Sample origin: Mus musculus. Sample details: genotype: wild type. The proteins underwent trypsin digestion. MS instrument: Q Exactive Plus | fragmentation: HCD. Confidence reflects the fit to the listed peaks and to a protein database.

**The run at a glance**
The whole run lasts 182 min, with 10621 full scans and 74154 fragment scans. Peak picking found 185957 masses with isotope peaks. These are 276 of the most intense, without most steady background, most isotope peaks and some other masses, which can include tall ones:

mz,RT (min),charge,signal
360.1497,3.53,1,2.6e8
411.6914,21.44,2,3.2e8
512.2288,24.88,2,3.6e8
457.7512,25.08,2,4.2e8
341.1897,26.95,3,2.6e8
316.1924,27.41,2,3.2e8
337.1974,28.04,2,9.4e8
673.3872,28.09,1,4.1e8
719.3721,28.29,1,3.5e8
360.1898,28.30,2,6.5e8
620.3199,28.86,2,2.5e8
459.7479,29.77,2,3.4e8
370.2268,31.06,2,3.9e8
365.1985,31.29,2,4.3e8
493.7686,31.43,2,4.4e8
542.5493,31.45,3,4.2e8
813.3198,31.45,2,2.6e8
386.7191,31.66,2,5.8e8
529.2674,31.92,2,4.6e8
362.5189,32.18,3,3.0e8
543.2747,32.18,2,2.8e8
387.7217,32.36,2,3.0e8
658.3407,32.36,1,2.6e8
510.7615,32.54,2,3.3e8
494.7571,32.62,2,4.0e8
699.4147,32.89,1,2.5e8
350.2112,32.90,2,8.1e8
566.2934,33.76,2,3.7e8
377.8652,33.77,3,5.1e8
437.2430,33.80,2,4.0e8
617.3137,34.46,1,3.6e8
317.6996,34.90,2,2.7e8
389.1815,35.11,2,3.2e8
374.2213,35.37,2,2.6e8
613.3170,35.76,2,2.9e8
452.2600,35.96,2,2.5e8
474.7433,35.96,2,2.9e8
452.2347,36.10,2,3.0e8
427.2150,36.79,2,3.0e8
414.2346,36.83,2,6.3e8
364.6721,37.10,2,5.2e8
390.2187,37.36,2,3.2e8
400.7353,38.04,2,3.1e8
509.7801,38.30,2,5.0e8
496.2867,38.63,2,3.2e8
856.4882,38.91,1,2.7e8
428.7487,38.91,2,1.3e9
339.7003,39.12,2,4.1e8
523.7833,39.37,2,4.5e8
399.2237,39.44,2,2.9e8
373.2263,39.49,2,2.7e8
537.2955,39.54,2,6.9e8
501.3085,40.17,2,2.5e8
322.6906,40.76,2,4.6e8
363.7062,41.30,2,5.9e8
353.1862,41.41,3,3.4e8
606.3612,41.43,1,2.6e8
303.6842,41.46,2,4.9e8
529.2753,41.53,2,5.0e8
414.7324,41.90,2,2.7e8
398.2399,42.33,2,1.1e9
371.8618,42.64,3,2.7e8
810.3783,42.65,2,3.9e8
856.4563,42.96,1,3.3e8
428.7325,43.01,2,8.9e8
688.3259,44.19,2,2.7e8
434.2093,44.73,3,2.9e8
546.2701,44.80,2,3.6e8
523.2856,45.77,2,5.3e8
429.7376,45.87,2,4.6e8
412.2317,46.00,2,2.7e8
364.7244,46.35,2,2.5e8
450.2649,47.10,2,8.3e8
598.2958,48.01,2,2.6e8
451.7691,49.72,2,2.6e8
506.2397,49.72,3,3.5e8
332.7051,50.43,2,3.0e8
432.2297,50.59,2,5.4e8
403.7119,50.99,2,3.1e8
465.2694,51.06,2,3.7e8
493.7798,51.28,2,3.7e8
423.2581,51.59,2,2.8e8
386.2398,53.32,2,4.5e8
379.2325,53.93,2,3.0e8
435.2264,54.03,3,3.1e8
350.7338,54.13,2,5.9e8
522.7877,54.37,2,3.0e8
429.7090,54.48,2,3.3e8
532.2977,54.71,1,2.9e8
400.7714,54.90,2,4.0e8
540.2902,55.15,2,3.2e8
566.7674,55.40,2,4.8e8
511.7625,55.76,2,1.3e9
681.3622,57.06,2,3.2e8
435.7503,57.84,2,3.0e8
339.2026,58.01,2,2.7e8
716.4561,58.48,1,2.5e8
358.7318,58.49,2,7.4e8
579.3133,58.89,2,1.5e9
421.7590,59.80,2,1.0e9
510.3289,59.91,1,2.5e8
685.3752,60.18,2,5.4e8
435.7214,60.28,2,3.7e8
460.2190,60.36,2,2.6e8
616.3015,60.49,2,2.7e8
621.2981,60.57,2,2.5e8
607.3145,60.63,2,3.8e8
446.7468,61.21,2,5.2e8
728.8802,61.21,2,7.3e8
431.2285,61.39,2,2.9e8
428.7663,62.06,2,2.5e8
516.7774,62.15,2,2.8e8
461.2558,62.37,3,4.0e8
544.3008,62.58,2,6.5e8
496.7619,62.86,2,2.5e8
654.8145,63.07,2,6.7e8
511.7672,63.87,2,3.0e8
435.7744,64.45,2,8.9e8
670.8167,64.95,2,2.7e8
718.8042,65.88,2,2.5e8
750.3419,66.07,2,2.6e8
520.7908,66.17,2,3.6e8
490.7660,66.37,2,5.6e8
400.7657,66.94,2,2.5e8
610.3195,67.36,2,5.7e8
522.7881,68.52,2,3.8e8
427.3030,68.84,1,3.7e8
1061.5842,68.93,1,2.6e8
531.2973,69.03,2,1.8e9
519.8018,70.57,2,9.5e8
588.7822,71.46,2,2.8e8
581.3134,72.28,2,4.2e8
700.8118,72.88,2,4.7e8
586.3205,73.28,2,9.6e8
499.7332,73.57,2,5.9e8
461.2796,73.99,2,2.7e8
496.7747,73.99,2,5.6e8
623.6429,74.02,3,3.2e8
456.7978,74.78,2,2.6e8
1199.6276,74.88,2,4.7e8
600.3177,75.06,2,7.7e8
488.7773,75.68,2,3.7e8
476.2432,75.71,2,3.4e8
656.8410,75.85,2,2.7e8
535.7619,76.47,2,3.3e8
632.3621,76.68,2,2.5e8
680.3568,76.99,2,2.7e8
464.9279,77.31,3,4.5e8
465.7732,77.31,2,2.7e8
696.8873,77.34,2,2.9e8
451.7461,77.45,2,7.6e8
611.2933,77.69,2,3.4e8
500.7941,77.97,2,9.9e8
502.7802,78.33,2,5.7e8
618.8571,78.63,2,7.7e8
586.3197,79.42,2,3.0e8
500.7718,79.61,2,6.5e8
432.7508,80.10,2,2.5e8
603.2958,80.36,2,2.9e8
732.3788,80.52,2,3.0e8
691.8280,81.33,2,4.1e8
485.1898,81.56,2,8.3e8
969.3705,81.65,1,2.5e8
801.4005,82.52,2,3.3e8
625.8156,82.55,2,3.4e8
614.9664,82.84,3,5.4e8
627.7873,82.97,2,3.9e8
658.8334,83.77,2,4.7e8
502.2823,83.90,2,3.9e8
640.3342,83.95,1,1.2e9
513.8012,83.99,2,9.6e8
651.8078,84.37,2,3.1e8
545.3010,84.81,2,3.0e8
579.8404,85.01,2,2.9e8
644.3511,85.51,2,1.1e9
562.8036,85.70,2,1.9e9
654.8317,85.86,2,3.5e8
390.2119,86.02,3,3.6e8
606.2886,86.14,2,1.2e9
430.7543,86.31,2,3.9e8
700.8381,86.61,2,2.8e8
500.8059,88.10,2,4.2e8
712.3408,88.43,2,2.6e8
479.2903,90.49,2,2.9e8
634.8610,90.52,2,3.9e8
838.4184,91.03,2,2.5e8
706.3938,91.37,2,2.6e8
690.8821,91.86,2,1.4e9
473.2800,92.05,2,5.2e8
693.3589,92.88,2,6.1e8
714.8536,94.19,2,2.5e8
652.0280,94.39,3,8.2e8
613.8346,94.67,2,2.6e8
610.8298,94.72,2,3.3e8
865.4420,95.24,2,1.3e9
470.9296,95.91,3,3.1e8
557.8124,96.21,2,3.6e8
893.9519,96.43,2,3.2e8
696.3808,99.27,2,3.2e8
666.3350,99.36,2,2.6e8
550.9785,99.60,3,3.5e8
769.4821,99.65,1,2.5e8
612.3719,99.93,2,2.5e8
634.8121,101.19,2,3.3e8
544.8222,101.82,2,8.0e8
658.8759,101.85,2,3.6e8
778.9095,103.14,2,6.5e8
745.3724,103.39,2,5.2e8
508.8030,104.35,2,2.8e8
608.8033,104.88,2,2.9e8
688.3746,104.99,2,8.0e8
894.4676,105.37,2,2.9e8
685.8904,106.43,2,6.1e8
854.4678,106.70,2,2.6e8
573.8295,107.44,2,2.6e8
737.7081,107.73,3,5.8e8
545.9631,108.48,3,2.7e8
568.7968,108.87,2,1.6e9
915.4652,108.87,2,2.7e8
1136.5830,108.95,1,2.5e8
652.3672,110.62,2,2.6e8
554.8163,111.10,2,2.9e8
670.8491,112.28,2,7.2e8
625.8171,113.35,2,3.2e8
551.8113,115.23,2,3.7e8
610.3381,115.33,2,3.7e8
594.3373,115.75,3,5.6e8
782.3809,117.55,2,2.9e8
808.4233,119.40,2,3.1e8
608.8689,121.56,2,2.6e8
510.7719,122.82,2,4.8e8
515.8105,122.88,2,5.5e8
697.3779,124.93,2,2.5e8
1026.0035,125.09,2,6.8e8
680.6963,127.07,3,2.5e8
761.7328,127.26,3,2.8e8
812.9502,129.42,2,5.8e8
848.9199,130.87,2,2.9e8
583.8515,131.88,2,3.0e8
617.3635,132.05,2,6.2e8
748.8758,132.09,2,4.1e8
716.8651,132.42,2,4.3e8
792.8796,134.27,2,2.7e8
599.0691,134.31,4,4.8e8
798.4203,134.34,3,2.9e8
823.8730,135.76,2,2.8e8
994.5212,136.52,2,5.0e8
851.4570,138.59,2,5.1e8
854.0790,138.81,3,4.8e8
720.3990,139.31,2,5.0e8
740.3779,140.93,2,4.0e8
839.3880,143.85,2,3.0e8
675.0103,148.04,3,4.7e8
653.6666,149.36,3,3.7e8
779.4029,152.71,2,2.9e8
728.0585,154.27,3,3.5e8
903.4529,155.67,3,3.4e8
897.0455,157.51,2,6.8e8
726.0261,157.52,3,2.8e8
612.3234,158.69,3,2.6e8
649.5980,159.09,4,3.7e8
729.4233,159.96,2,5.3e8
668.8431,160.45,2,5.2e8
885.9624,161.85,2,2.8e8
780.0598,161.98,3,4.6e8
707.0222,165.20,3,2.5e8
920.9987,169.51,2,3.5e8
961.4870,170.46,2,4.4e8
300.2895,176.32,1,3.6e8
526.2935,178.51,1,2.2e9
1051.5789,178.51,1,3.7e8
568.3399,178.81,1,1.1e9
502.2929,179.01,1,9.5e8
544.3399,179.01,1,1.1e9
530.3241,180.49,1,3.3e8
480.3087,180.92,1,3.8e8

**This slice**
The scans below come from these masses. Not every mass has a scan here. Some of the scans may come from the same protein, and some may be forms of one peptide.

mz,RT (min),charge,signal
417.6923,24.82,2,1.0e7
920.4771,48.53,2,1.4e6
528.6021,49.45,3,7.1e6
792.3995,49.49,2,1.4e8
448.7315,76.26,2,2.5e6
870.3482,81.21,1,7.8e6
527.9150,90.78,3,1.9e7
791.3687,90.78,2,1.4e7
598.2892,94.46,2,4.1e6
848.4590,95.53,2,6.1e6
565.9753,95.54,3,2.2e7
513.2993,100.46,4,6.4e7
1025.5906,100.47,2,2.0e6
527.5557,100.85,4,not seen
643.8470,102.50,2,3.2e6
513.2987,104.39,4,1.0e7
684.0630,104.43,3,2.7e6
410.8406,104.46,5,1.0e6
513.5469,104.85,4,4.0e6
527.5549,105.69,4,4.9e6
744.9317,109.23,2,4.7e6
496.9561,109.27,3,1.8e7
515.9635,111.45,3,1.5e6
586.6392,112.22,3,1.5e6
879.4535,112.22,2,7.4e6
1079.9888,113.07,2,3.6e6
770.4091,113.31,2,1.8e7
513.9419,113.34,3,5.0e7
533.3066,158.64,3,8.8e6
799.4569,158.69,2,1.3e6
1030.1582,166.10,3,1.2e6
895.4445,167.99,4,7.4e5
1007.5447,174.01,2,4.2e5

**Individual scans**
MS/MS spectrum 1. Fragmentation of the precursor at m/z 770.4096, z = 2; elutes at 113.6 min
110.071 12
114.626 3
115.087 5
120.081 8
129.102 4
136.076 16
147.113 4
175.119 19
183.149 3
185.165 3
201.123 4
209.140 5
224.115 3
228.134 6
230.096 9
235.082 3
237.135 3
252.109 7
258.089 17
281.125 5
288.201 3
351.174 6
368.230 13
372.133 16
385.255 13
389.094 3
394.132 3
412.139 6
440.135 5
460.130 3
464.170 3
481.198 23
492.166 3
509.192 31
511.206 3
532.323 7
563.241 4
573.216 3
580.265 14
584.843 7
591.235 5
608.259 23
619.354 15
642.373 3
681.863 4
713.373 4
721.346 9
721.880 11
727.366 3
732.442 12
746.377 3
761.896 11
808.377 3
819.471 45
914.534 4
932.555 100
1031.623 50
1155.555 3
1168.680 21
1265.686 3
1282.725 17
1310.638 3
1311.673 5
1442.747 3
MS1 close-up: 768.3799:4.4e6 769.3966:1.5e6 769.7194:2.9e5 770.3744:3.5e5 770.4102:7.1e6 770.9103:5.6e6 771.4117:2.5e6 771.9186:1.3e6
Candidate peptides:
1. PC(+57.02)NHVLSLSFPIR (secure, 99%)
Protein: Glutamate dehydrogenase 1, mitochondrial (Glud1, P26443)
Explained peaks:
* 110.071 = immonium H
* 120.081 = immonium F
* 175.119 = y1
* 201.123 = LS internal
* 209.140 = HV-CO internal
* 224.115 = NH-CO internal
* 230.096 = a2
* 237.135 = HV internal
* 252.109 = NH internal
* 258.089 = b2
* 288.201 = y2
* 351.174 = NHV internal
* 368.230 = y3-NH3
* 372.133 = b3
* 385.255 = y3
* 412.139 = C(+57.02)NH internal
* 481.198 = a4
* 492.166 = b4-NH3
* 509.192 = b4
* 511.206 = C(+57.02)NHV internal
* 532.323 = y4
* 580.265 = a5
* 584.843 = y10++
* 591.235 = b5-NH3
* 608.259 = b5
* 619.354 = y5
* 713.373 = y12-NH3++
* 721.346 = b6
* 721.880 = y12++
* 732.442 = y6
* 761.896 = prec-NH3++
* 808.377 = b7
* 819.471 = y7
* 932.555 = y8
* 1031.623 = y9
* 1155.555 = b10
* 1168.680 = y10
* 1282.725 = y11
* 1442.747 = y12

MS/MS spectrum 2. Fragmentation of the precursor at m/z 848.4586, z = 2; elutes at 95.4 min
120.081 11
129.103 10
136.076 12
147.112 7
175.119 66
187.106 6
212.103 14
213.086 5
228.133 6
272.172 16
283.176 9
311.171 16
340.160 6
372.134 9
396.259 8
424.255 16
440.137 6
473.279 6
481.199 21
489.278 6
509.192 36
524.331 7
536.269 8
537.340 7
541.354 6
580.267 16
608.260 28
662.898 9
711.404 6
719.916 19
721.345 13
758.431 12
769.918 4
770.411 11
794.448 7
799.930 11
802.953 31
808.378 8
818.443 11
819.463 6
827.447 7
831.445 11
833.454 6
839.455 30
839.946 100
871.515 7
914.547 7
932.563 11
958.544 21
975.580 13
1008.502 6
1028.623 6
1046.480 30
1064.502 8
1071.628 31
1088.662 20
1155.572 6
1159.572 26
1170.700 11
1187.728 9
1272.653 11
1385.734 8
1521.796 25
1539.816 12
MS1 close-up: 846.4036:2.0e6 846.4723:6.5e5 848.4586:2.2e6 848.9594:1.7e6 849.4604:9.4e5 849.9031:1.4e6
Compared with scan 1, this peptide measures about 156.10 Da heavier. Shared peaks include scan 1's b3, b4, b5, b6, b7, b10 and y1. Moved by the same mass, divided by the ion's charge: scan 1's y3 to 541.354 (y4 here), y7 to 975.580 (y8 here), y8 to 1088.662 (y9 here), y9 to 1187.728 (y10 here), y10++ to 662.898 (y11++ here).
Candidate peptides:
1. PC(+57.02)NHVLSLSFPIRR (secure, 99%)
Protein: Glutamate dehydrogenase 1, mitochondrial (Glud1, P26443)
Explained peaks:
* 120.081 = immonium F
* 175.119 = y1
* 372.134 = b3
* 481.199 = a4
* 509.192 = b4
* 524.331 = y4-NH3
* 541.354 = y4
* 580.267 = a5
* 608.260 = b5
* 662.898 = y11++
* 711.404 = y12-NH3++
* 719.916 = y12++
* 721.345 = b6
* 758.431 = y6-NH3
* 799.930 = y13++
* 808.378 = b7
* 839.455 = prec-H2O++
* 839.946 = prec-NH3++
* 871.515 = y7-NH3
* 958.544 = y8-NH3
* 975.580 = y8
* 1008.502 = b9
* 1071.628 = y9-NH3
* 1088.662 = y9
* 1155.572 = b10
* 1170.700 = y10-NH3
* 1187.728 = y10
* 1521.796 = b13

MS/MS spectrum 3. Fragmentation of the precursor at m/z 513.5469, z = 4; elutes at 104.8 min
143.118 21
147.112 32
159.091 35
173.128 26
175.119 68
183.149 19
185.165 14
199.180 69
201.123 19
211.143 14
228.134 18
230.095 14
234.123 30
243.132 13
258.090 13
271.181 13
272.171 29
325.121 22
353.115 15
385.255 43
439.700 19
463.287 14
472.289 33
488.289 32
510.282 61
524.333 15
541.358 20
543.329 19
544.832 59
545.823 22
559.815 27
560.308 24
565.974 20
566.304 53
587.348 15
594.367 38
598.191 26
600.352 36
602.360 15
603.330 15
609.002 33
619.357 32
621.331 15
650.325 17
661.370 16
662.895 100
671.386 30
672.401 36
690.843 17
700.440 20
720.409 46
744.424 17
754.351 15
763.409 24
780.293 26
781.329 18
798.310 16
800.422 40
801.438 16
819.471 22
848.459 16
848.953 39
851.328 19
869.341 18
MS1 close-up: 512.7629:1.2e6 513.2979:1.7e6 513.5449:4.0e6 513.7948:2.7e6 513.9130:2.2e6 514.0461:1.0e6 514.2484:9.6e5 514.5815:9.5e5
Against scan 2, this peptide measures about 355.26 Da heavier. Shared peaks include that scan's y1, y4 and y11++.
Candidate peptides:
1. IIKPC(+57.02)N(+0.98)HVLSLSFPIRR (secure, 98%)
Protein: Glutamate dehydrogenase 1, mitochondrial (Glud1, P26443)
Explained peaks:
* 175.119 = y1
* 199.180 = a2
* 271.181 = y4++
* 488.289 = y8++
* 524.333 = y4-NH3
* 541.358 = y4
* 544.832 = y9++
* 566.304 = y14+++
* 594.367 = y10++
* 609.002 = y15+++
* 662.895 = y11++
* 720.409 = y12++
* 800.422 = y13++
* 848.953 = y14++

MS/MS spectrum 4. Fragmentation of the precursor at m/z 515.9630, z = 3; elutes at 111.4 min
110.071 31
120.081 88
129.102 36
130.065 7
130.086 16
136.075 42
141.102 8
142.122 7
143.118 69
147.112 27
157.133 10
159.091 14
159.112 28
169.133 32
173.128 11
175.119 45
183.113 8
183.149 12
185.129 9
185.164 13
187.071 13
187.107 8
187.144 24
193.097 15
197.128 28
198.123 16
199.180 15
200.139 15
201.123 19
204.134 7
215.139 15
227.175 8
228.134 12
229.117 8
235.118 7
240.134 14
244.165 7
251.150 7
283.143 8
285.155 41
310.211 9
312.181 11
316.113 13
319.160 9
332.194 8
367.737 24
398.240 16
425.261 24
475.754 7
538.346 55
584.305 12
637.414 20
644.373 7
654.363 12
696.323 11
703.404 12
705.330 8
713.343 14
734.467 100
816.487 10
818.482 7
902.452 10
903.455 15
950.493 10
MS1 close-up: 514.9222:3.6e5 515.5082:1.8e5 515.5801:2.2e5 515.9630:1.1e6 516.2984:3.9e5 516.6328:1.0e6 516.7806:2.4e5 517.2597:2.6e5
Candidate peptides:
1. (+57.02)-LNLGEEVPVIIHR (favoured, 75%)
Protein: Ganglioside-induced differentiation-associated protein 1-like 1 (Gdap1l1, Q8VE33), if the peptide is right
Explained peaks:
* 110.071 = immonium H
* 143.118 = a1
* 175.119 = y1
* 285.155 = b2
* 310.211 = PVI internal
* 312.181 = y2
* 316.113 = GEE internal
* 367.737 = y6++
* 398.240 = b3
* 425.261 = y3
* 538.346 = y4
* 584.305 = b5
* 637.414 = y5
* 696.323 = b6-NH3
* 713.343 = b6
* 734.467 = y6

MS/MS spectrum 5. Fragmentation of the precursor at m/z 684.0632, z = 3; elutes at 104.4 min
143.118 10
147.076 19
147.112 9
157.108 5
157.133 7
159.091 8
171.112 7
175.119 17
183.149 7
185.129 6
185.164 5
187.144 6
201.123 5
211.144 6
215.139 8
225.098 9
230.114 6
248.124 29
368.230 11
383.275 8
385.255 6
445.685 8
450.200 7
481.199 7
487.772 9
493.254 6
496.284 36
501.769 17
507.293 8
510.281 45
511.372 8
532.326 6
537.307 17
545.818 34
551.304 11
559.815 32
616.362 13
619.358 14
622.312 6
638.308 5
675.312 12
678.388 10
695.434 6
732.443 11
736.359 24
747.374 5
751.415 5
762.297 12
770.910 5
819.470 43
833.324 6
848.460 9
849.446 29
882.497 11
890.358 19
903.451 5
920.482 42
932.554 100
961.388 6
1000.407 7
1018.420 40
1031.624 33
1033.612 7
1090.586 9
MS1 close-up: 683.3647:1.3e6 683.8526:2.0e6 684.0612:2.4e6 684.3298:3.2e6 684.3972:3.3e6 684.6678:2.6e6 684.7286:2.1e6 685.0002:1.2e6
Relative to scan 1, this peptide measures about 510.36 Da heavier. The peaks in common include that scan's y1, y3, y4, y5, y6, y7, y8 and y9. Shifted by that mass: that scan's b3 to 882.497 (b7 here).
Candidate peptides:
1. RIIKPC(+57.02)NHVLSLSFPIR (secure, 99%)
Protein: Glutamate dehydrogenase 1, mitochondrial (Glud1, P26443)
Explained peaks:
* 157.108 = y1-H2O
* 175.119 = y1
* 183.149 = PI-CO internal
* 201.123 = LS internal
* 211.144 = PI internal
* 368.230 = y3-NH3
* 383.275 = b3
* 385.255 = y3
* 501.769 = b8-NH3++
* 510.281 = b8++
* 511.372 = b4
* 532.326 = y4
* 551.304 = b9-NH3++
* 559.815 = b9++
* 616.362 = b10++
* 619.358 = y5
* 678.388 = prec-NH3+++
* 732.443 = y6
* 819.470 = y7
* 882.497 = b7
* 932.554 = y8
* 1031.624 = y9

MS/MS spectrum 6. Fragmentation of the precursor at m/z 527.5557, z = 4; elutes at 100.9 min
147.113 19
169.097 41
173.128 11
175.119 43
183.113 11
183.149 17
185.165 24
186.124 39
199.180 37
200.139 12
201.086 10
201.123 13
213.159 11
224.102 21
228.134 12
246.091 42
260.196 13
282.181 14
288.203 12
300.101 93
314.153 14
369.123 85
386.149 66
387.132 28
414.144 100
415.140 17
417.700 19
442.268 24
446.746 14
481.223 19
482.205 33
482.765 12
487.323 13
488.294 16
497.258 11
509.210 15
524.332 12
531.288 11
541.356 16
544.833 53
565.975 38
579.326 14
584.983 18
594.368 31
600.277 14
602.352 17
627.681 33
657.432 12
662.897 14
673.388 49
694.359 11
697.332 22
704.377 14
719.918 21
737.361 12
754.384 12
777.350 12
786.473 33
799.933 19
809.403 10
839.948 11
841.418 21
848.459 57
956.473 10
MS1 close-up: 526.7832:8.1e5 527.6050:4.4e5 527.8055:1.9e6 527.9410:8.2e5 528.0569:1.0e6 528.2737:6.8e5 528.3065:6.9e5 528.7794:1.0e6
Against scan 3, this peptide measures about 56.04 Da heavier. The peaks in common include scan 3's y1, y4, y8++, y9++, y10++ and y11++. Moved by the same mass, divided by the ion's charge: scan 3's y15+++ to 627.681.
Candidate peptides:
1. IIK(+57.02)PC(+57.02)NHVLSLSFPIRR (uncertain, 55%)
2. (+57.02)-IIKPC(+57.02)NHVLSLSFPIRR (outside chance, 30%)
Too few site-determining ions to place the modification firmly.
Protein: Glutamate dehydrogenase 1, mitochondrial (Glud1, P26443)
Explained peaks, taking the likeliest candidate:
* 175.119 = y1
* 199.180 = a2
* 442.268 = y11+++
* 488.294 = y8++
* 524.332 = y4-NH3
* 541.356 = y4
* 544.833 = y9++
* 565.975 = y14+++
* 594.368 = y10++
* 627.681 = y15+++
* 662.897 = y11++
* 719.918 = y12++
* 799.933 = y13++
* 839.948 = y14-NH3++
* 848.459 = y14++

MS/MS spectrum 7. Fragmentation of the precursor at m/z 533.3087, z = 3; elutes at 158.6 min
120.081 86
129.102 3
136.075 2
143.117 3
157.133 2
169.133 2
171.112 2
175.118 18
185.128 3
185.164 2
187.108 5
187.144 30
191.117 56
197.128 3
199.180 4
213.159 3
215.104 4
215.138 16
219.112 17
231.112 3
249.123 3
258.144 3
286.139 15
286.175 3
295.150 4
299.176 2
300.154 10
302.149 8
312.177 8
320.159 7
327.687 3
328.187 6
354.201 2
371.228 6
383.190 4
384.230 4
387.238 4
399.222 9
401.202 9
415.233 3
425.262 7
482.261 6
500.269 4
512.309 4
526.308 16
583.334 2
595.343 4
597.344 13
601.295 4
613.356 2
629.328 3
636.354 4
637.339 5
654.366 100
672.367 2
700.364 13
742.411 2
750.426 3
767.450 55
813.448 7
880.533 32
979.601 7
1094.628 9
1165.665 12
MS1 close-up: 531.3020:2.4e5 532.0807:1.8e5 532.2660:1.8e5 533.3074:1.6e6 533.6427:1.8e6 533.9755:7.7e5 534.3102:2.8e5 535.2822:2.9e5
Candidate peptides:
1. AFTLADVLLGATLHR (secure, 99%)
Protein: Ganglioside-induced differentiation-associated protein 1-like 1 (Gdap1l1, Q8VE33)
Explained peaks:
* 120.081 = immonium F
* 143.117 = LG-CO internal
* 157.133 = LA-CO internal
* 171.112 = LG internal
* 175.118 = y1
* 185.128 = LA internal
* 185.164 = VL-CO internal
* 187.108 = DV-CO internal
* 187.144 = TL-CO internal
* 191.117 = a2
* 197.128 = TL-H2O internal
* 213.159 = VL internal
* 215.104 = DV internal
* 215.138 = TL internal
* 219.112 = b2
* 231.112 = FT-H2O internal
* 249.123 = FT internal
* 286.139 = ADV internal
* 286.175 = TLA internal
* 295.150 = y2-NH3
* 299.176 = y5++
* 300.154 = LAD internal
* 302.149 = b3-H2O
* 312.177 = y2
* 320.159 = b3
* 327.687 = y6++
* 328.187 = DVL internal
* 384.230 = y7++
* 399.222 = LADV internal
* 401.202 = TLAD internal
* 415.233 = b4-H2O
* 425.262 = y3
* 526.308 = y4
* 583.334 = y11++
* 597.344 = y5
* 601.295 = b6-H2O
* 636.354 = y6-H2O
* 637.339 = y6-NH3
* 654.366 = y6
* 700.364 = b7-H2O
* 750.426 = y7-NH3
* 767.450 = y7
* 813.448 = b8-H2O
* 880.533 = y8
* 979.601 = y9
* 1094.628 = y10
* 1165.665 = y11

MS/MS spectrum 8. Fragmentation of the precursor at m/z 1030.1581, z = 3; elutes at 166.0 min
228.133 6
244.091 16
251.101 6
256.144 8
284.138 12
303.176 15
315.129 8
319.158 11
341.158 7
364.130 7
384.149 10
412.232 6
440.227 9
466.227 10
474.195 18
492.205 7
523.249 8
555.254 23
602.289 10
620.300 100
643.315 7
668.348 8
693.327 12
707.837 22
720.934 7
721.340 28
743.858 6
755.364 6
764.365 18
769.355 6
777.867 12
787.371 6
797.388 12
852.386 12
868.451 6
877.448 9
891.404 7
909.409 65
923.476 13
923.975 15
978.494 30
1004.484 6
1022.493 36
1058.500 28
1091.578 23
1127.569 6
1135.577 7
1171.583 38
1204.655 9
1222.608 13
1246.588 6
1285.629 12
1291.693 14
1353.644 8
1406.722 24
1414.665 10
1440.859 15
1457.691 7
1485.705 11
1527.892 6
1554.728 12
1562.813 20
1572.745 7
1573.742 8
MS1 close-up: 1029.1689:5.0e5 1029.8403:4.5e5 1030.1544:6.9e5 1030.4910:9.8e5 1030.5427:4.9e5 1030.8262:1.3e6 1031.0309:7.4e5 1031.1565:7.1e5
Candidate peptides:
1. GVFH(+57.02)GIENFINEASYMSILGMTPGFGDK (uncertain, 50%)
2. (+57.02)-GVFHGIENFINEASYMSILGMTPGFGDK (outside chance, 15%)
Too few site-determining ions to place the modification firmly.
Protein: Glutamate dehydrogenase 1, mitochondrial (Glud1, P26443), if the peptide is right
Explained peaks, taking the likeliest candidate:
* 228.133 = IN internal
* 244.091 = EN internal
* 251.101 = SY internal
* 315.129 = NEA internal
* 319.158 = y3
* 466.227 = y4
* 474.195 = PGFGD internal
* 523.249 = y5
* 602.289 = y6-H2O
* 620.300 = y6
* 643.315 = b11++
* 668.348 = b6
* 707.837 = b12++
* 721.340 = y7
* 777.867 = b14-H2O++
* 797.388 = b7
* 852.386 = y8
* 891.404 = y9-H2O
* 909.409 = y9
* 1004.484 = y10-H2O
* 1022.493 = y10
* 1058.500 = b9
* 1135.577 = y11
* 1171.583 = b10
* 1222.608 = y12
* 1285.629 = b11
* 1353.644 = y13
* 1414.665 = b12
* 1485.705 = b13
* 1554.728 = b14-H2O
* 1572.745 = b14
* 1573.742 = b14 13C

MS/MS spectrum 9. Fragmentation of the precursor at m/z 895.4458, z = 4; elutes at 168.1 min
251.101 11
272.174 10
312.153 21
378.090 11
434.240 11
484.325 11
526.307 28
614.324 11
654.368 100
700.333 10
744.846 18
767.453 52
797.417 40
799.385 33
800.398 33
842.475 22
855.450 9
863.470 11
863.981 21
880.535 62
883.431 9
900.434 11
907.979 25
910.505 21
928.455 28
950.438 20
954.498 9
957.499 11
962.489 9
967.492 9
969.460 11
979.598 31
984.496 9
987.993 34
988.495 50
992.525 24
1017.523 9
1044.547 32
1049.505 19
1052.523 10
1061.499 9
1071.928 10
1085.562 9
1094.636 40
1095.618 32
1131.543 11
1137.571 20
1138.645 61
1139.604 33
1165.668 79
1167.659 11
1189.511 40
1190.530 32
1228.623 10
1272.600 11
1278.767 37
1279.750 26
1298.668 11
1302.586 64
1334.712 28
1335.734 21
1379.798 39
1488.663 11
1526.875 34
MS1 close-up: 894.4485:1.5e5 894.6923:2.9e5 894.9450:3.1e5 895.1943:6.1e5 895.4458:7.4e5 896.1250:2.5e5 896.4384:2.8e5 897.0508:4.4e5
Candidate peptides:
1. KLENEGQTC(+57.02)ELWLC(+57.02)GC(+57.02)AFTLADVLLGATLHR picked at isotope +3 (secure, 99%)
Protein: Ganglioside-induced differentiation-associated protein 1-like 1 (Gdap1l1, Q8VE33)
Explained peaks:
* 378.090 = C(+57.02)GC(+57.02) internal
* 526.307 = y4
* 614.324 = b5
* 654.368 = y6
* 744.846 = b12++
* 767.453 = y7
* 799.385 = b7
* 880.535 = y8
* 883.431 = b8-NH3
* 900.434 = b8
* 907.979 = y17++
* 979.598 = y9
* 987.993 = y18++
* 988.495 = y18++ 13C
* 1044.547 = y19++
* 1094.636 = y10
* 1137.571 = y20++
* 1165.668 = y11
* 1189.511 = b10
* 1278.767 = y12
* 1302.586 = b11
* 1379.798 = y13
* 1488.663 = b12
* 1526.875 = y14

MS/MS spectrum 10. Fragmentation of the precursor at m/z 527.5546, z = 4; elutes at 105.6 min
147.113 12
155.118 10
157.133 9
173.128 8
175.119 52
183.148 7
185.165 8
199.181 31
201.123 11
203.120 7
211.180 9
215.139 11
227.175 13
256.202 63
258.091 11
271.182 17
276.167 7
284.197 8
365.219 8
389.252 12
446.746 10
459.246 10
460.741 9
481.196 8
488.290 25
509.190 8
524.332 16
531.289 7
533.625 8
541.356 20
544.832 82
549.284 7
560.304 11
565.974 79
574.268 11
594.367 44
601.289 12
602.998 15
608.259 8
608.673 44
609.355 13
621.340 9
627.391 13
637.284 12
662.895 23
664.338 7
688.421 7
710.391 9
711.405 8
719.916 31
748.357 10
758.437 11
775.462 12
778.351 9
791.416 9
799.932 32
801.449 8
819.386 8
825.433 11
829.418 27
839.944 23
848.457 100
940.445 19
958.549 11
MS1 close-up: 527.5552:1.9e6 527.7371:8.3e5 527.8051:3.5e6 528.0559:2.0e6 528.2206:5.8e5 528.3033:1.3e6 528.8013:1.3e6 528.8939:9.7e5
Candidate peptides:
1. (+57.02)-IIKPC(+57.02)NHVLSLSFPIRR (uncertain, 40%)
2. IIK(+57.02)PC(+57.02)NHVLSLSFPIRR (outside chance, 30%)
Too few site-determining ions to place the modification firmly.
Protein: Glutamate dehydrogenase 1, mitochondrial (Glud1, P26443), if the peptide is right
Explained peaks, taking the likeliest candidate:
* 173.128 = LS-CO internal
* 175.119 = y1
* 201.123 = LS internal
* 256.202 = a2
* 258.091 = PC(+57.02) internal
* 271.182 = y4++
* 284.197 = b2
* 460.741 = b7++
* 488.290 = y8++
* 509.190 = PC(+57.02)NH internal
* 524.332 = y4-NH3
* 533.625 = y13+++
* 541.356 = y4
* 544.832 = y9++
* 565.974 = y14+++
* 594.367 = y10++
* 608.259 = PC(+57.02)NHV internal
* 608.673 = y15+++
* 662.895 = y11++
* 688.421 = y5
* 710.391 = b12++
* 711.405 = y12-NH3++
* 719.916 = y12++
* 758.437 = y6-NH3
* 775.462 = y6
* 791.416 = y13-NH3++
* 799.932 = y13++
* 839.944 = y14-NH3++
* 848.457 = y14++
* 958.549 = y8-NH3

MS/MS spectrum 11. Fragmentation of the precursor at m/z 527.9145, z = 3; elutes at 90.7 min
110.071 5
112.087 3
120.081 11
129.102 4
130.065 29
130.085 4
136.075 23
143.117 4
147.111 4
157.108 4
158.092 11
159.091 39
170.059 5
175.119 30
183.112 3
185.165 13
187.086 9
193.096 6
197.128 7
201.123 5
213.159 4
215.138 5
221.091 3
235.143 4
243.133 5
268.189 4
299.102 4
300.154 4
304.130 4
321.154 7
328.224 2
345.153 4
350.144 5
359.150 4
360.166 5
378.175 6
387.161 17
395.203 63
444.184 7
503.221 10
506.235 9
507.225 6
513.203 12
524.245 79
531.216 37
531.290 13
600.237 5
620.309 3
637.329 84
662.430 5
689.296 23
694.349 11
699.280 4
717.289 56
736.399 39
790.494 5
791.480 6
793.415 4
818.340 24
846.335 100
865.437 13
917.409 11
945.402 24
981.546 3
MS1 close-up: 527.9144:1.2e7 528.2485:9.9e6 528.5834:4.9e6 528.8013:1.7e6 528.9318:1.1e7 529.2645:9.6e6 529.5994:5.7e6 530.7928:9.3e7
Candidate peptides:
1. RDDGSWEVIEGYR (secure, 99%)
Protein: Glutamate dehydrogenase 1, mitochondrial (Glud1, P26443)
Explained peaks:
* 112.087 = immonium R-NH3
* 136.075 = immonium Y
* 157.108 = y1-H2O
* 158.092 = y1-NH3
* 159.091 = immonium W
* 175.119 = y1
* 185.165 = VI-CO internal
* 193.096 = GY-CO internal
* 213.159 = VI internal
* 215.138 = IE-CO internal
* 221.091 = GY internal
* 243.133 = IE internal
* 300.154 = IEG internal
* 321.154 = y2-NH3
* 350.144 = b6-H2O++
* 359.150 = b6++
* 378.175 = y3-NH3
* 387.161 = b3
* 395.203 = y3
* 444.184 = b4
* 503.221 = a5
* 506.235 = y4-H2O
* 507.225 = y4-NH3
* 513.203 = b5-H2O
* 524.245 = y4
* 531.216 = b5
* 620.309 = y5-NH3
* 637.329 = y5
* 689.296 = a6
* 699.280 = b6-H2O
* 717.289 = b6
* 736.399 = y6
* 818.340 = a7
* 846.335 = b7
* 865.437 = y7
* 917.409 = a8
* 945.402 = b8

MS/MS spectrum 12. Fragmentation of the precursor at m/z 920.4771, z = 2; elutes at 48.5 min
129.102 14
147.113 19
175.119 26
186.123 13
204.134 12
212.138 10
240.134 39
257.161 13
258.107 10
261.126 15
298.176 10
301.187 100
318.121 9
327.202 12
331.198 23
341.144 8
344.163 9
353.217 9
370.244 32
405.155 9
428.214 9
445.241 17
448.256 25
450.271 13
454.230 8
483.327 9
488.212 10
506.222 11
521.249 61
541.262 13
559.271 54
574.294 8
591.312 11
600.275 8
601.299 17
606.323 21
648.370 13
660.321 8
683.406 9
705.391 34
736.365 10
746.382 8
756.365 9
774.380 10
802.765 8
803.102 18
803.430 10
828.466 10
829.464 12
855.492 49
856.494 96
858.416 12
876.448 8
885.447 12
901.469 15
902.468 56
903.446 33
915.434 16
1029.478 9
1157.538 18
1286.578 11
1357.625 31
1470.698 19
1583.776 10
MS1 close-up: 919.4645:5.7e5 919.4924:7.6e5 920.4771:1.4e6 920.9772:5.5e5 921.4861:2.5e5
Candidate peptides:
1. AK(+57.02)IIAEGANGPTTPEADK (uncertain, 40%)
2. (+57.02)-AKIIAEGANGPTTPEADK (outside chance, 30%)
Too few site-determining ions to place the modification firmly.
Protein: Glutamate dehydrogenase 1, mitochondrial (Glud1, P26443), if the peptide is right
Explained peaks, taking the likeliest candidate:
* 129.102 = y1-H2O
* 147.113 = y1
* 240.134 = b2-NH3
* 257.161 = b2
* 258.107 = AEG internal
* 353.217 = b3-NH3
* 370.244 = b3
* 483.327 = b4
* 541.262 = y5-H2O
* 559.271 = y5
* 660.321 = y6
* 683.406 = b6
* 858.416 = y8
* 876.448 = y17-NH3++
* 915.434 = y9
* 1029.478 = y10
* 1157.538 = y12
* 1286.578 = y13
* 1357.625 = y14
* 1470.698 = y15
* 1583.776 = y16

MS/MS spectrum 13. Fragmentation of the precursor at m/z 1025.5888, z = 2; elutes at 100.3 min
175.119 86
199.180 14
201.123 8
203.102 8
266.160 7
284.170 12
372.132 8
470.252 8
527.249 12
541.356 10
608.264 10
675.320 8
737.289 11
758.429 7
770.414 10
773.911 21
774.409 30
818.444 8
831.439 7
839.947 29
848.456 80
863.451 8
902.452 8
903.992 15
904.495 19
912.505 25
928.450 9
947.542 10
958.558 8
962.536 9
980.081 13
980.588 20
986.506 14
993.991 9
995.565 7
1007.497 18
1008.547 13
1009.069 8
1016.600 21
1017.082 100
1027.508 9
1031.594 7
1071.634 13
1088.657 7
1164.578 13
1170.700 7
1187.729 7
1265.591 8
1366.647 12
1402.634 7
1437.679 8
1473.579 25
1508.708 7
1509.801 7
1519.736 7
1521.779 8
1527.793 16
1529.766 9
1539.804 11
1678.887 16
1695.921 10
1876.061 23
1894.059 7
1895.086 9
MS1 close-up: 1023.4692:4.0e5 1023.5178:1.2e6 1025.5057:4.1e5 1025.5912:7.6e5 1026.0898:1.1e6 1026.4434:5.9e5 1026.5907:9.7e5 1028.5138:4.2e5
Compared with scan 3, the neutral mass is about 1.00 Da lighter. Shared peaks include scan 3's y1 and y4. Shifted by that mass, divided by the ion's charge: scan 3's y14++ to 848.456.
Candidate peptides:
1. IIKPC(+57.02)NHVLSLSFPIRR (probable, 90%)
Protein: Glutamate dehydrogenase 1, mitochondrial (Glud1, P26443)
Explained peaks:
* 175.119 = y1
* 199.180 = a2
* 201.123 = LS internal
* 372.132 = PC(+57.02)N internal
* 541.356 = y4
* 608.264 = PC(+57.02)NHV internal
* 758.429 = y6-NH3
* 839.947 = y14-NH3++
* 848.456 = y14++
* 863.451 = b7
* 903.992 = y15-NH3++
* 904.495 = y15-NH3++ 13C
* 912.505 = y15++
* 1017.082 = prec-NH3++
* 1071.634 = y9-NH3
* 1088.657 = y9
* 1170.700 = y10-NH3
* 1187.729 = y10
* 1678.887 = y14-NH3
* 1695.921 = y14
* 1876.061 = b16

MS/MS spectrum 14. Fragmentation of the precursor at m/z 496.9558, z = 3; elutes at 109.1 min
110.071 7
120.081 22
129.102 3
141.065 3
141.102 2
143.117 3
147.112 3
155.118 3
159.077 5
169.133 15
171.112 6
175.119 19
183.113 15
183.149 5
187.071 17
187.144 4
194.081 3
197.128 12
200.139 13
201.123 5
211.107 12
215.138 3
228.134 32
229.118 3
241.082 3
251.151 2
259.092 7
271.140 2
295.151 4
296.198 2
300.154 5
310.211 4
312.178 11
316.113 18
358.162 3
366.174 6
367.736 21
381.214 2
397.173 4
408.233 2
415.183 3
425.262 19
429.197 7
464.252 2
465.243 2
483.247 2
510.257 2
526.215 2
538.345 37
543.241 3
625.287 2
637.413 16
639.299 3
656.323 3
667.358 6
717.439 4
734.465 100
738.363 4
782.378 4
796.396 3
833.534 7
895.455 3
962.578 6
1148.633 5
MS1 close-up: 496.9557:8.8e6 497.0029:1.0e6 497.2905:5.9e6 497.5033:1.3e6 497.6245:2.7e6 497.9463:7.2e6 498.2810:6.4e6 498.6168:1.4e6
Candidate peptides:
1. LNLGEEVPVIIHR (secure, 99%)
Protein: Ganglioside-induced differentiation-associated protein 1-like 1 (Gdap1l1, Q8VE33)
Explained peaks:
* 110.071 = immonium H
* 143.117 = LG-CO internal
* 159.077 = GE-CO internal
* 169.133 = VP-CO internal
* 171.112 = LG internal
* 175.119 = y1
* 187.071 = GE internal
* 197.128 = VP internal
* 200.139 = a2
* 201.123 = EV-CO internal
* 211.107 = b2-NH3
* 228.134 = b2
* 229.118 = EV internal
* 241.082 = EE-H2O internal
* 251.151 = IH internal
* 259.092 = EE internal
* 295.151 = y2-NH3
* 296.198 = VPV internal
* 300.154 = LGE internal
* 310.211 = PVI internal
* 312.178 = y2
* 316.113 = GEE internal
* 358.162 = EEV internal
* 367.736 = y6++
* 381.214 = b4-NH3
* 408.233 = y3-NH3
* 415.183 = GEEV internal
* 425.262 = y3
* 429.197 = LGEE internal
* 510.257 = b5-NH3
* 538.345 = y4
* 637.413 = y5
* 639.299 = b6-NH3
* 656.323 = b6
* 717.439 = y6-NH3
* 734.465 = y6
* 738.363 = b7-NH3
* 833.534 = y7
* 962.578 = y8
* 1148.633 = y10

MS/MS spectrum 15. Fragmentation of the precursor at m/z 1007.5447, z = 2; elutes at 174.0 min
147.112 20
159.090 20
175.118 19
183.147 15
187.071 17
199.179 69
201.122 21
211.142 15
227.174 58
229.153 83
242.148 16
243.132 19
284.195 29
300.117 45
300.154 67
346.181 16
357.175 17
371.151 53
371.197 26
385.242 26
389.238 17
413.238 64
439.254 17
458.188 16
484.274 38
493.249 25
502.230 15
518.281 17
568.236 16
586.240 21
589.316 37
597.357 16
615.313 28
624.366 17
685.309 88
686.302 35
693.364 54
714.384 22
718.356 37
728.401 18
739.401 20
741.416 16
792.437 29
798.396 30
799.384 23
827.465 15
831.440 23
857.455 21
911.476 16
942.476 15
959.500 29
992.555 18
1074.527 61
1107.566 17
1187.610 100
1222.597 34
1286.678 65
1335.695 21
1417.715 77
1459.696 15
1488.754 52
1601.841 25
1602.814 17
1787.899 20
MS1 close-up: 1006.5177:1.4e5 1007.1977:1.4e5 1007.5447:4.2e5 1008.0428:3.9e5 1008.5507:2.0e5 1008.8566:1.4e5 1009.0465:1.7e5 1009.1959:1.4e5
Candidate peptides:
1. ILGELAMVLDQIEAELEK (secure, 99%)
Protein: Ganglioside-induced differentiation-associated protein 1-like 1 (Gdap1l1, Q8VE33)
Explained peaks:
* 147.112 = y1
* 187.071 = GE internal
* 199.179 = a2
* 227.174 = b2
* 242.148 = QI internal
* 243.132 = EL internal
* 284.195 = b3
* 300.154 = LGE internal
* 357.175 = LDQ internal
* 385.242 = a4
* 389.238 = y3
* 413.238 = b4
* 518.281 = y4
* 589.316 = y5
* 597.357 = b6
* 718.356 = y6
* 728.401 = b7
* 827.465 = b8
* 831.440 = y7
* 942.476 = y8-NH3
* 959.500 = y8
* 1074.527 = y9
* 1187.610 = y10
* 1286.678 = y11
* 1417.715 = y12
* 1488.754 = y13
* 1601.841 = y14
* 1787.899 = y16

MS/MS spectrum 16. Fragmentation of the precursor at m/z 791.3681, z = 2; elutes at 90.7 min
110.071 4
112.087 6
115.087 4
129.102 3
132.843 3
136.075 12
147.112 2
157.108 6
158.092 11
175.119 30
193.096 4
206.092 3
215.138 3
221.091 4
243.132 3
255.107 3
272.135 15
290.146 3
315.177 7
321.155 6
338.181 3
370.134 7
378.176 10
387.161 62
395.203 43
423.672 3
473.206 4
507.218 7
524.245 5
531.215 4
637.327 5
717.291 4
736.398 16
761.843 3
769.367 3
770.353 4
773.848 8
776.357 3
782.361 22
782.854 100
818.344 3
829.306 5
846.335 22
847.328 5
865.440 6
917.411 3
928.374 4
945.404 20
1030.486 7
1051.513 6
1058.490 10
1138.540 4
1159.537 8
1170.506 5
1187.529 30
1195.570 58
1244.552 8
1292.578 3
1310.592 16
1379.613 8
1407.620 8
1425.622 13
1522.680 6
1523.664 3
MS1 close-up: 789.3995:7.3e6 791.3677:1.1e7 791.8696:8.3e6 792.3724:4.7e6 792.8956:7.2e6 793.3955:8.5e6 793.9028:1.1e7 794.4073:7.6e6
Same neutral mass as scan 11, at another charge and at about the same time. Shared peaks include that scan's b7, b8, y1, y3, y4, y5, y6 and y7.
Candidate peptides:
1. RDDGSWEVIEGYR (secure, 99%)
Protein: Glutamate dehydrogenase 1, mitochondrial (Glud1, P26443)
Explained peaks:
* 112.087 = immonium R-NH3
* 136.075 = immonium Y
* 157.108 = y1-H2O
* 158.092 = y1-NH3
* 175.119 = y1
* 193.096 = GY-CO internal
* 215.138 = IE-CO internal
* 221.091 = GY internal
* 243.132 = IE internal
* 255.107 = b2-NH3
* 272.135 = b2
* 321.155 = y2-NH3
* 338.181 = y2
* 370.134 = b3-NH3
* 378.176 = y3-NH3
* 387.161 = b3
* 395.203 = y3
* 423.672 = b7++
* 473.206 = b8++
* 507.218 = y4-NH3
* 524.245 = y4
* 531.215 = b5
* 637.327 = y5
* 717.291 = b6
* 736.398 = y6
* 782.361 = prec-H2O++
* 782.854 = prec-NH3++
* 818.344 = a7
* 829.306 = b7-NH3
* 846.335 = b7
* 865.440 = y7
* 917.411 = a8
* 928.374 = b8-NH3
* 945.404 = b8
* 1030.486 = a9
* 1051.513 = y8
* 1058.490 = b9
* 1138.540 = y9
* 1159.537 = a10
* 1170.506 = b10-NH3
* 1187.529 = b10
* 1195.570 = y10
* 1244.552 = b11
* 1292.578 = y11-H2O
* 1310.592 = y11
* 1379.613 = a12
* 1407.620 = b12
* 1425.622 = y12

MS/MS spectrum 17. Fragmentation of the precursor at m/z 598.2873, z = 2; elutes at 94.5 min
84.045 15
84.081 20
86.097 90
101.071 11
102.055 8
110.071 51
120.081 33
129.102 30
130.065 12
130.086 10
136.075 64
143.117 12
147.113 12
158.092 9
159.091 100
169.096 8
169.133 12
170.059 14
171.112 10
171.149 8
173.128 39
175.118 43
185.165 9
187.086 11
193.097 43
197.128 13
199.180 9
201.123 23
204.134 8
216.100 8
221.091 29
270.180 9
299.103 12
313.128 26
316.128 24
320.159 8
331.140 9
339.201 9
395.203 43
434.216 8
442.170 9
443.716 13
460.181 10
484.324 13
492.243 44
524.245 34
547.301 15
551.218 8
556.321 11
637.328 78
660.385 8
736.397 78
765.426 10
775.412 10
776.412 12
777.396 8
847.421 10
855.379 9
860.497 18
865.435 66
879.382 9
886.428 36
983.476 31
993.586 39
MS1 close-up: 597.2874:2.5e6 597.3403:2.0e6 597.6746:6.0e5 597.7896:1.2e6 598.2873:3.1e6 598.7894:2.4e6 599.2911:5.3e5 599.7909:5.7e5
Against scan 16, this peptide measures about 386.16 Da lighter. Shared peaks include that scan's y1, y3, y4, y5, y6 and y7. Moved by the same mass: that scan's b7 to 460.181 (b4 here).
Candidate peptides:
1. GSWEVIEGYR (secure, 99%)
Protein: Glutamate dehydrogenase 1, mitochondrial (Glud1, P26443)
Explained peaks:
* 84.045 = immonium E-H2O
* 86.097 = immonium L/I
* 102.055 = immonium E
* 136.075 = immonium Y
* 158.092 = y1-NH3
* 159.091 = immonium W
* 175.118 = y1
* 193.097 = GY-CO internal
* 221.091 = GY internal
* 313.128 = b3-H2O
* 316.128 = WE internal
* 331.140 = b3
* 395.203 = y3
* 442.170 = b4-H2O
* 460.181 = b4
* 524.245 = y4
* 637.328 = y5
* 736.397 = y6
* 847.421 = y7-H2O
* 865.435 = y7

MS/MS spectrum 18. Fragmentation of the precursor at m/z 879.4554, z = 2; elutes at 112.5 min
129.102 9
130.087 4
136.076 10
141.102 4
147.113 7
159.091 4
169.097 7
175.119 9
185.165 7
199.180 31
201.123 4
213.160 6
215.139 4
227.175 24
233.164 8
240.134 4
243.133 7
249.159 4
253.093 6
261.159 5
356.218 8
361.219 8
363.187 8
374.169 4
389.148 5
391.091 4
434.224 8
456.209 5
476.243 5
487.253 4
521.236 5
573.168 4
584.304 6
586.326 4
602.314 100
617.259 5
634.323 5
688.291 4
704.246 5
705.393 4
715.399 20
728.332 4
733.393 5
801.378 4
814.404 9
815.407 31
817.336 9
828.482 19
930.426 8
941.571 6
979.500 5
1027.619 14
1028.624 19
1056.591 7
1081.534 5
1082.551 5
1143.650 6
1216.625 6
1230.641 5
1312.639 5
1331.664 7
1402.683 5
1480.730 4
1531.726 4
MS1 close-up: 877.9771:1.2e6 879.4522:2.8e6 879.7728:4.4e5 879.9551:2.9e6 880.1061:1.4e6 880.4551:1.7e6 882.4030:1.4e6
Candidate peptides:
1. ILEADC(+57.02)DILIPAASEK (secure, 99%)
Protein: Glutamate dehydrogenase 1, mitochondrial (Glud1, P26443)
Explained peaks:
* 129.102 = y1-H2O
* 130.087 = y1-NH3
* 141.102 = PA-CO internal
* 147.113 = y1
* 169.097 = PA internal
* 199.180 = a2
* 215.139 = LE-CO internal
* 227.175 = b2
* 240.134 = PAA internal
* 243.133 = LE internal
* 356.218 = b3
* 363.187 = y3
* 389.148 = C(+57.02)DI internal
* 391.091 = DC(+57.02)D internal
* 434.224 = y4
* 456.209 = PAASE internal
* 487.253 = y5-H2O
* 584.304 = y6-H2O
* 602.314 = y6
* 715.399 = y7
* 814.404 = y15-NH3++
* 817.336 = b7
* 828.482 = y8
* 930.426 = b8
* 941.571 = y9
* 1056.591 = y10
* 1216.625 = y11
* 1331.664 = y12
* 1402.683 = y13
* 1531.726 = y14

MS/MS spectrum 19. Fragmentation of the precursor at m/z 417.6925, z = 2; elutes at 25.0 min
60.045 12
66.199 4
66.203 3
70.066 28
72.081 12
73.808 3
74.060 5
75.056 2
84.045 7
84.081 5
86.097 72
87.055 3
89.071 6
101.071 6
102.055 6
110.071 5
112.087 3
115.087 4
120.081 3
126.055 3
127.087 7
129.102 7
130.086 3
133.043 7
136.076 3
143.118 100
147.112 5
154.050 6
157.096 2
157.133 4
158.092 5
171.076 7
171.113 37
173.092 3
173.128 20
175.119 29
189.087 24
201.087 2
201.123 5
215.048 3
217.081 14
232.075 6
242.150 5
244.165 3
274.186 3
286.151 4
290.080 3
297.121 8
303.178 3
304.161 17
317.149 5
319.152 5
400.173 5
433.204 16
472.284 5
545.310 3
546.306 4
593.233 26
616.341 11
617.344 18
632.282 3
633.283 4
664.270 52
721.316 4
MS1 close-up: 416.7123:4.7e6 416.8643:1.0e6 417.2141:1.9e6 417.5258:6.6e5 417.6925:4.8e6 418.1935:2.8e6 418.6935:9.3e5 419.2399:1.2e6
Candidate peptides:
1. GLAC(+57.02)EER (secure, 98%)
Protein: Ganglioside-induced differentiation-associated protein 1-like 1 (Gdap1l1, Q8VE33)
Explained peaks:
* 84.045 = immonium E-H2O
* 86.097 = immonium L/I
* 102.055 = immonium E
* 112.087 = immonium R-NH3
* 133.043 = immonium C(cam)
* 143.118 = a2
* 158.092 = y1-NH3
* 171.113 = b2
* 175.119 = y1
* 232.075 = AC(+57.02) internal
* 242.150 = b3
* 286.151 = y2-H2O
* 290.080 = C(+57.02)E internal
* 297.121 = y4++
* 304.161 = y2
* 433.204 = y3
* 593.233 = y4
* 664.270 = y5

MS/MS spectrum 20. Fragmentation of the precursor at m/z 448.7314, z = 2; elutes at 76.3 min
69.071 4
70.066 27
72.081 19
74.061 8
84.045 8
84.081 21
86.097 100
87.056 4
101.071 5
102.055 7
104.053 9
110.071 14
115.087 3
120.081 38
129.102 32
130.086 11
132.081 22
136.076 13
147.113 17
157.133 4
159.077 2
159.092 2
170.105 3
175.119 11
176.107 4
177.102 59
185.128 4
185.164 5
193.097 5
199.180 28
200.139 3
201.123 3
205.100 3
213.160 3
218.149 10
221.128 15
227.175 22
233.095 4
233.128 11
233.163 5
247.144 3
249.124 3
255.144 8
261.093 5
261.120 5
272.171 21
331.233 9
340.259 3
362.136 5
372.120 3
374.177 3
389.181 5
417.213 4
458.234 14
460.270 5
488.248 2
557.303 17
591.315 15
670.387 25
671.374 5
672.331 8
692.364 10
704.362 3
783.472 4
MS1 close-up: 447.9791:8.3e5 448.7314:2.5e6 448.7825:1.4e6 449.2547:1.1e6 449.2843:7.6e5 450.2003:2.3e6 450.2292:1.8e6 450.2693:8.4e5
Candidate peptides:
1. (+57.02)-FTMELAK (favoured, 70%)
Protein: Glutamate dehydrogenase 1, mitochondrial (Glud1, P26443), if the peptide is right
Explained peaks:
* 74.061 = immonium T
* 84.045 = immonium E-H2O
* 84.081 = immonium K-NH3
* 86.097 = immonium L/I
* 102.055 = immonium E
* 104.053 = immonium M
* 120.081 = immonium F
* 129.102 = y1-H2O
* 130.086 = y1-NH3
* 147.113 = y1
* 177.102 = a1
* 200.139 = y2-H2O
* 201.123 = y2-NH3
* 205.100 = b1
* 218.149 = y2
* 331.233 = y3
* 362.136 = TME internal
* 374.177 = MEL internal
* 591.315 = y5
* 692.364 = y6

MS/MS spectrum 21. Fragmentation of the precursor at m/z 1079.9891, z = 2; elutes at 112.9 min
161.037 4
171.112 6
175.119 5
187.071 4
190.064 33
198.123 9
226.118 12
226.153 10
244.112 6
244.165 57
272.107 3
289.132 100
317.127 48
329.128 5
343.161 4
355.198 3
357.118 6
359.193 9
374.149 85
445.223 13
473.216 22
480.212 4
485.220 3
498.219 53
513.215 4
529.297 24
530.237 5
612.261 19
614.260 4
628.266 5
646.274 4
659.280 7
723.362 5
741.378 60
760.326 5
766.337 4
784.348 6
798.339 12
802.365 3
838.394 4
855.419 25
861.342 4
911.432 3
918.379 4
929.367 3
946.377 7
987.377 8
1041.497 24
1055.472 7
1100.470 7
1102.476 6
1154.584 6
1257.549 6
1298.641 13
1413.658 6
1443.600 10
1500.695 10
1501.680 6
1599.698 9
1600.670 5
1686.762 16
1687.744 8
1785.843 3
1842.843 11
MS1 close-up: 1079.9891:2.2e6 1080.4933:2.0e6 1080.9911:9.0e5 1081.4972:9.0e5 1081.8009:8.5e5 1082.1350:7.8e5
Candidate peptides:
1. (+57.02)-C(+57.02)VGVGESDGSIWNPDGIDPK (favoured, 65%)
Protein: Glutamate dehydrogenase 1, mitochondrial (Glud1, P26443), if the peptide is right
Explained peaks:
* 171.112 = GI internal
* 187.071 = GE internal
* 190.064 = a1
* 226.153 = y2-H2O
* 244.165 = y2
* 289.132 = a2
* 317.127 = b2
* 343.161 = GVGE internal
* 359.193 = y3
* 374.149 = b3
* 445.223 = a4
* 473.216 = b4
* 498.219 = PDGID internal
* 529.297 = y5
* 530.237 = b5
* 659.280 = b6
* 723.362 = y7-H2O
* 741.378 = y7
* 838.394 = y8-NH3
* 855.419 = y8
* 861.342 = b8
* 987.377 = b10-H2O
* 1041.497 = y9
* 1100.470 = b11-H2O
* 1154.584 = y10
* 1298.641 = y12
* 1413.658 = y13
* 1500.695 = y14
* 1686.762 = y16
* 1842.843 = y18

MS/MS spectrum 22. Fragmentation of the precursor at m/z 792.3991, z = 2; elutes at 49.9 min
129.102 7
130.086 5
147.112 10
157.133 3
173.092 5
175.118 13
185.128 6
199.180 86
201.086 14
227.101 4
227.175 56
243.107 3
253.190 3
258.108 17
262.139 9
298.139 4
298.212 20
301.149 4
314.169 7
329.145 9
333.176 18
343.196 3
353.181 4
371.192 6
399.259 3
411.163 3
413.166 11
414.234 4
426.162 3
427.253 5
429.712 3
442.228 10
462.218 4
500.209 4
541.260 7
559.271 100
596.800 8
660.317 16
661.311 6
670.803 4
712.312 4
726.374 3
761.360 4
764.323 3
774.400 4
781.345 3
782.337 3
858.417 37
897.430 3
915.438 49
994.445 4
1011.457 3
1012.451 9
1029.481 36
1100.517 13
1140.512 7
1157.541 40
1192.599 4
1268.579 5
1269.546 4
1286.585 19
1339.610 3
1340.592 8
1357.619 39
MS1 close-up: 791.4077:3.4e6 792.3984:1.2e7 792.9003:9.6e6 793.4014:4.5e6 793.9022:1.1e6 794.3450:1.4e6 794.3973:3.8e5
Candidate peptides:
1. IIAEGANGPTTPEADK (secure, 99%)
Protein: Glutamate dehydrogenase 1, mitochondrial (Glud1, P26443)
Explained peaks:
* 129.102 = y1-H2O
* 130.086 = y1-NH3
* 147.112 = y1
* 157.133 = IA-CO internal
* 173.092 = AE-CO internal
* 185.128 = IA internal
* 199.180 = a2
* 201.086 = AE internal
* 227.101 = PE internal
* 227.175 = b2
* 243.107 = GAN internal
* 258.108 = AEG internal
* 262.139 = y2
* 298.139 = PEA internal
* 298.212 = b3
* 314.169 = IAE internal
* 329.145 = AEGA internal
* 333.176 = y3
* 371.192 = IAEG internal
* 399.259 = a4
* 413.166 = PEAD internal
* 427.253 = b4
* 429.712 = y8++
* 462.218 = y4
* 541.260 = y5-H2O
* 559.271 = y5
* 660.317 = y6
* 670.803 = y14-NH3++
* 726.374 = b8
* 761.360 = y7
* 858.417 = y8
* 897.430 = y9-H2O
* 915.438 = y9
* 1012.451 = y10-NH3
* 1029.481 = y10
* 1100.517 = y11
* 1140.512 = y12-NH3
* 1157.541 = y12
* 1268.579 = y13-H2O
* 1269.546 = y13-NH3
* 1286.585 = y13
* 1339.610 = y14-H2O
* 1340.592 = y14-NH3
* 1357.619 = y14

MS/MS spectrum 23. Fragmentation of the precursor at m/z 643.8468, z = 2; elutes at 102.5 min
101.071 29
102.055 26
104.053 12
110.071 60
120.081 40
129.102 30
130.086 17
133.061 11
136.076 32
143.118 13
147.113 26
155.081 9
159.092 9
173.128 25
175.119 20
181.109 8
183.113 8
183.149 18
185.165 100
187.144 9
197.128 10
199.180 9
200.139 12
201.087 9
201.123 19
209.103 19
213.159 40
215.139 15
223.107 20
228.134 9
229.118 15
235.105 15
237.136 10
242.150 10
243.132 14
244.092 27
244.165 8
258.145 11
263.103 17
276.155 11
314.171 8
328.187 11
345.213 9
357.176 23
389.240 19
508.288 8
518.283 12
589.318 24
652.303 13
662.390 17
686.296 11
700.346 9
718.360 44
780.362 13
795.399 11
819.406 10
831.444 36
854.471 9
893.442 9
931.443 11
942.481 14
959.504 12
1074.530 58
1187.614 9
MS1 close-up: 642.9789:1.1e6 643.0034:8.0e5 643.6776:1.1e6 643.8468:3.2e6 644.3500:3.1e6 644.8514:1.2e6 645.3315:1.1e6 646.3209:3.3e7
Compared with scan 15, the neutral mass is about 727.40 Da lighter. Recurring here: scan 15's y3, y4, y5, y6, y7, y8, y9 and y10.
Candidate peptides:
1. VLDQIEAELEK (secure, 99%)
Protein: Ganglioside-induced differentiation-associated protein 1-like 1 (Gdap1l1, Q8VE33)
Explained peaks:
* 101.071 = immonium Q
* 102.055 = immonium E
* 129.102 = y1-H2O
* 130.086 = y1-NH3
* 147.113 = y1
* 185.165 = a2
* 213.159 = b2
* 258.145 = y2-H2O
* 276.155 = y2
* 314.171 = IEA internal
* 328.187 = b3
* 357.176 = LDQ internal
* 389.240 = y3
* 518.283 = y4
* 589.318 = y5
* 700.346 = y6-H2O
* 718.360 = y6
* 831.444 = y7
* 942.481 = y8-NH3
* 959.504 = y8
* 1074.530 = y9
* 1187.614 = y10

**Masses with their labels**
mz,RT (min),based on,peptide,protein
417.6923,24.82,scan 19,GLAC(+57.02)EER,Gdap1l1
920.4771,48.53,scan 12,AK(+57.02)IIAEGANGPTTPEADK (only a guess),"Glud1, if the peptide is right"
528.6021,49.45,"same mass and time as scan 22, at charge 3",IIAEGANGPTTPEADK,Glud1
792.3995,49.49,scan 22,IIAEGANGPTTPEADK,Glud1
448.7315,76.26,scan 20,(+57.02)-FTMELAK (uncertain),"Glud1, if the peptide is right"
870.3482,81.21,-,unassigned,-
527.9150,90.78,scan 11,RDDGSWEVIEGYR,Glud1
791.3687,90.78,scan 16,RDDGSWEVIEGYR,Glud1
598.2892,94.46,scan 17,GSWEVIEGYR,Glud1
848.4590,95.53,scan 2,PC(+57.02)NHVLSLSFPIRR,Glud1
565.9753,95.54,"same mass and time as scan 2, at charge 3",PC(+57.02)NHVLSLSFPIRR,Glud1
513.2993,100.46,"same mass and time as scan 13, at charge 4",IIKPC(+57.02)NHVLSLSFPIRR,Glud1
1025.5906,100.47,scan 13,IIKPC(+57.02)NHVLSLSFPIRR,Glud1
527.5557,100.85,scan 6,IIK(+57.02)PC(+57.02)NHVLSLSFPIRR (site uncertain),Glud1
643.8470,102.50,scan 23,VLDQIEAELEK,Gdap1l1
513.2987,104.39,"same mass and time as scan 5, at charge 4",RIIKPC(+57.02)NHVLSLSFPIR,Glud1
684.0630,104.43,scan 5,RIIKPC(+57.02)NHVLSLSFPIR,Glud1
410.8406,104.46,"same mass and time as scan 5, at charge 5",RIIKPC(+57.02)NHVLSLSFPIR,Glud1
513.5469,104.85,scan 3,IIKPC(+57.02)N(+0.98)HVLSLSFPIRR,Glud1
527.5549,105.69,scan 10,(+57.02)-IIKPC(+57.02)NHVLSLSFPIRR (only a guess),"Glud1, if the peptide is right"
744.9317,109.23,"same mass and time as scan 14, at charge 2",LNLGEEVPVIIHR,Gdap1l1
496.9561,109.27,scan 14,LNLGEEVPVIIHR,Gdap1l1
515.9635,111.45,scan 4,(+57.02)-LNLGEEVPVIIHR (uncertain),"Gdap1l1, if the peptide is right"
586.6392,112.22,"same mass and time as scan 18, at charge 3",ILEADC(+57.02)DILIPAASEK,Glud1
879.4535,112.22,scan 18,ILEADC(+57.02)DILIPAASEK,Glud1
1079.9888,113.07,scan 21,(+57.02)-C(+57.02)VGVGESDGSIWNPDGIDPK (uncertain),"Glud1, if the peptide is right"
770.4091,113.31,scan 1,PC(+57.02)NHVLSLSFPIR,Glud1
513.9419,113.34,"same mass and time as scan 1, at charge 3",PC(+57.02)NHVLSLSFPIR,Glud1
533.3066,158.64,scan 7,AFTLADVLLGATLHR,Gdap1l1
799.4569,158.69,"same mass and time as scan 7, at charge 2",AFTLADVLLGATLHR,Gdap1l1
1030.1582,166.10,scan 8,GVFH(+57.02)GIENFINEASYMSILGMTPGFGDK (uncertain),"Glud1, if the peptide is right"
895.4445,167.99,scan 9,KLENEGQTC(+57.02)ELWLC(+57.02)GC(+57.02)AFTLADVLLGATLHR picked at isotope +3,Gdap1l1
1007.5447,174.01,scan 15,ILGELAMVLDQIEAELEK,Gdap1l1

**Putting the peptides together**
- Scans 1, 2, 3, 5, 6, 11, 13, 16, 17, 18 and 22: 8 peptides of Glutamate dehydrogenase 1, mitochondrial (Glud1, P26443). These scans cover residues 107-136, 371-386 and 400-415 of its 558 residues. Scans 8, 10, 12, 20 and 21 may belong here too.
- Scans 7, 9, 14, 15, 19 and 23: 6 peptides of Ganglioside-induced differentiation-associated protein 1-like 1 (Gdap1l1, Q8VE33). These scans cover residues 72-78, 95-107, 233-250 and 252-282 of its 370 residues. Scan 4 may belong here too.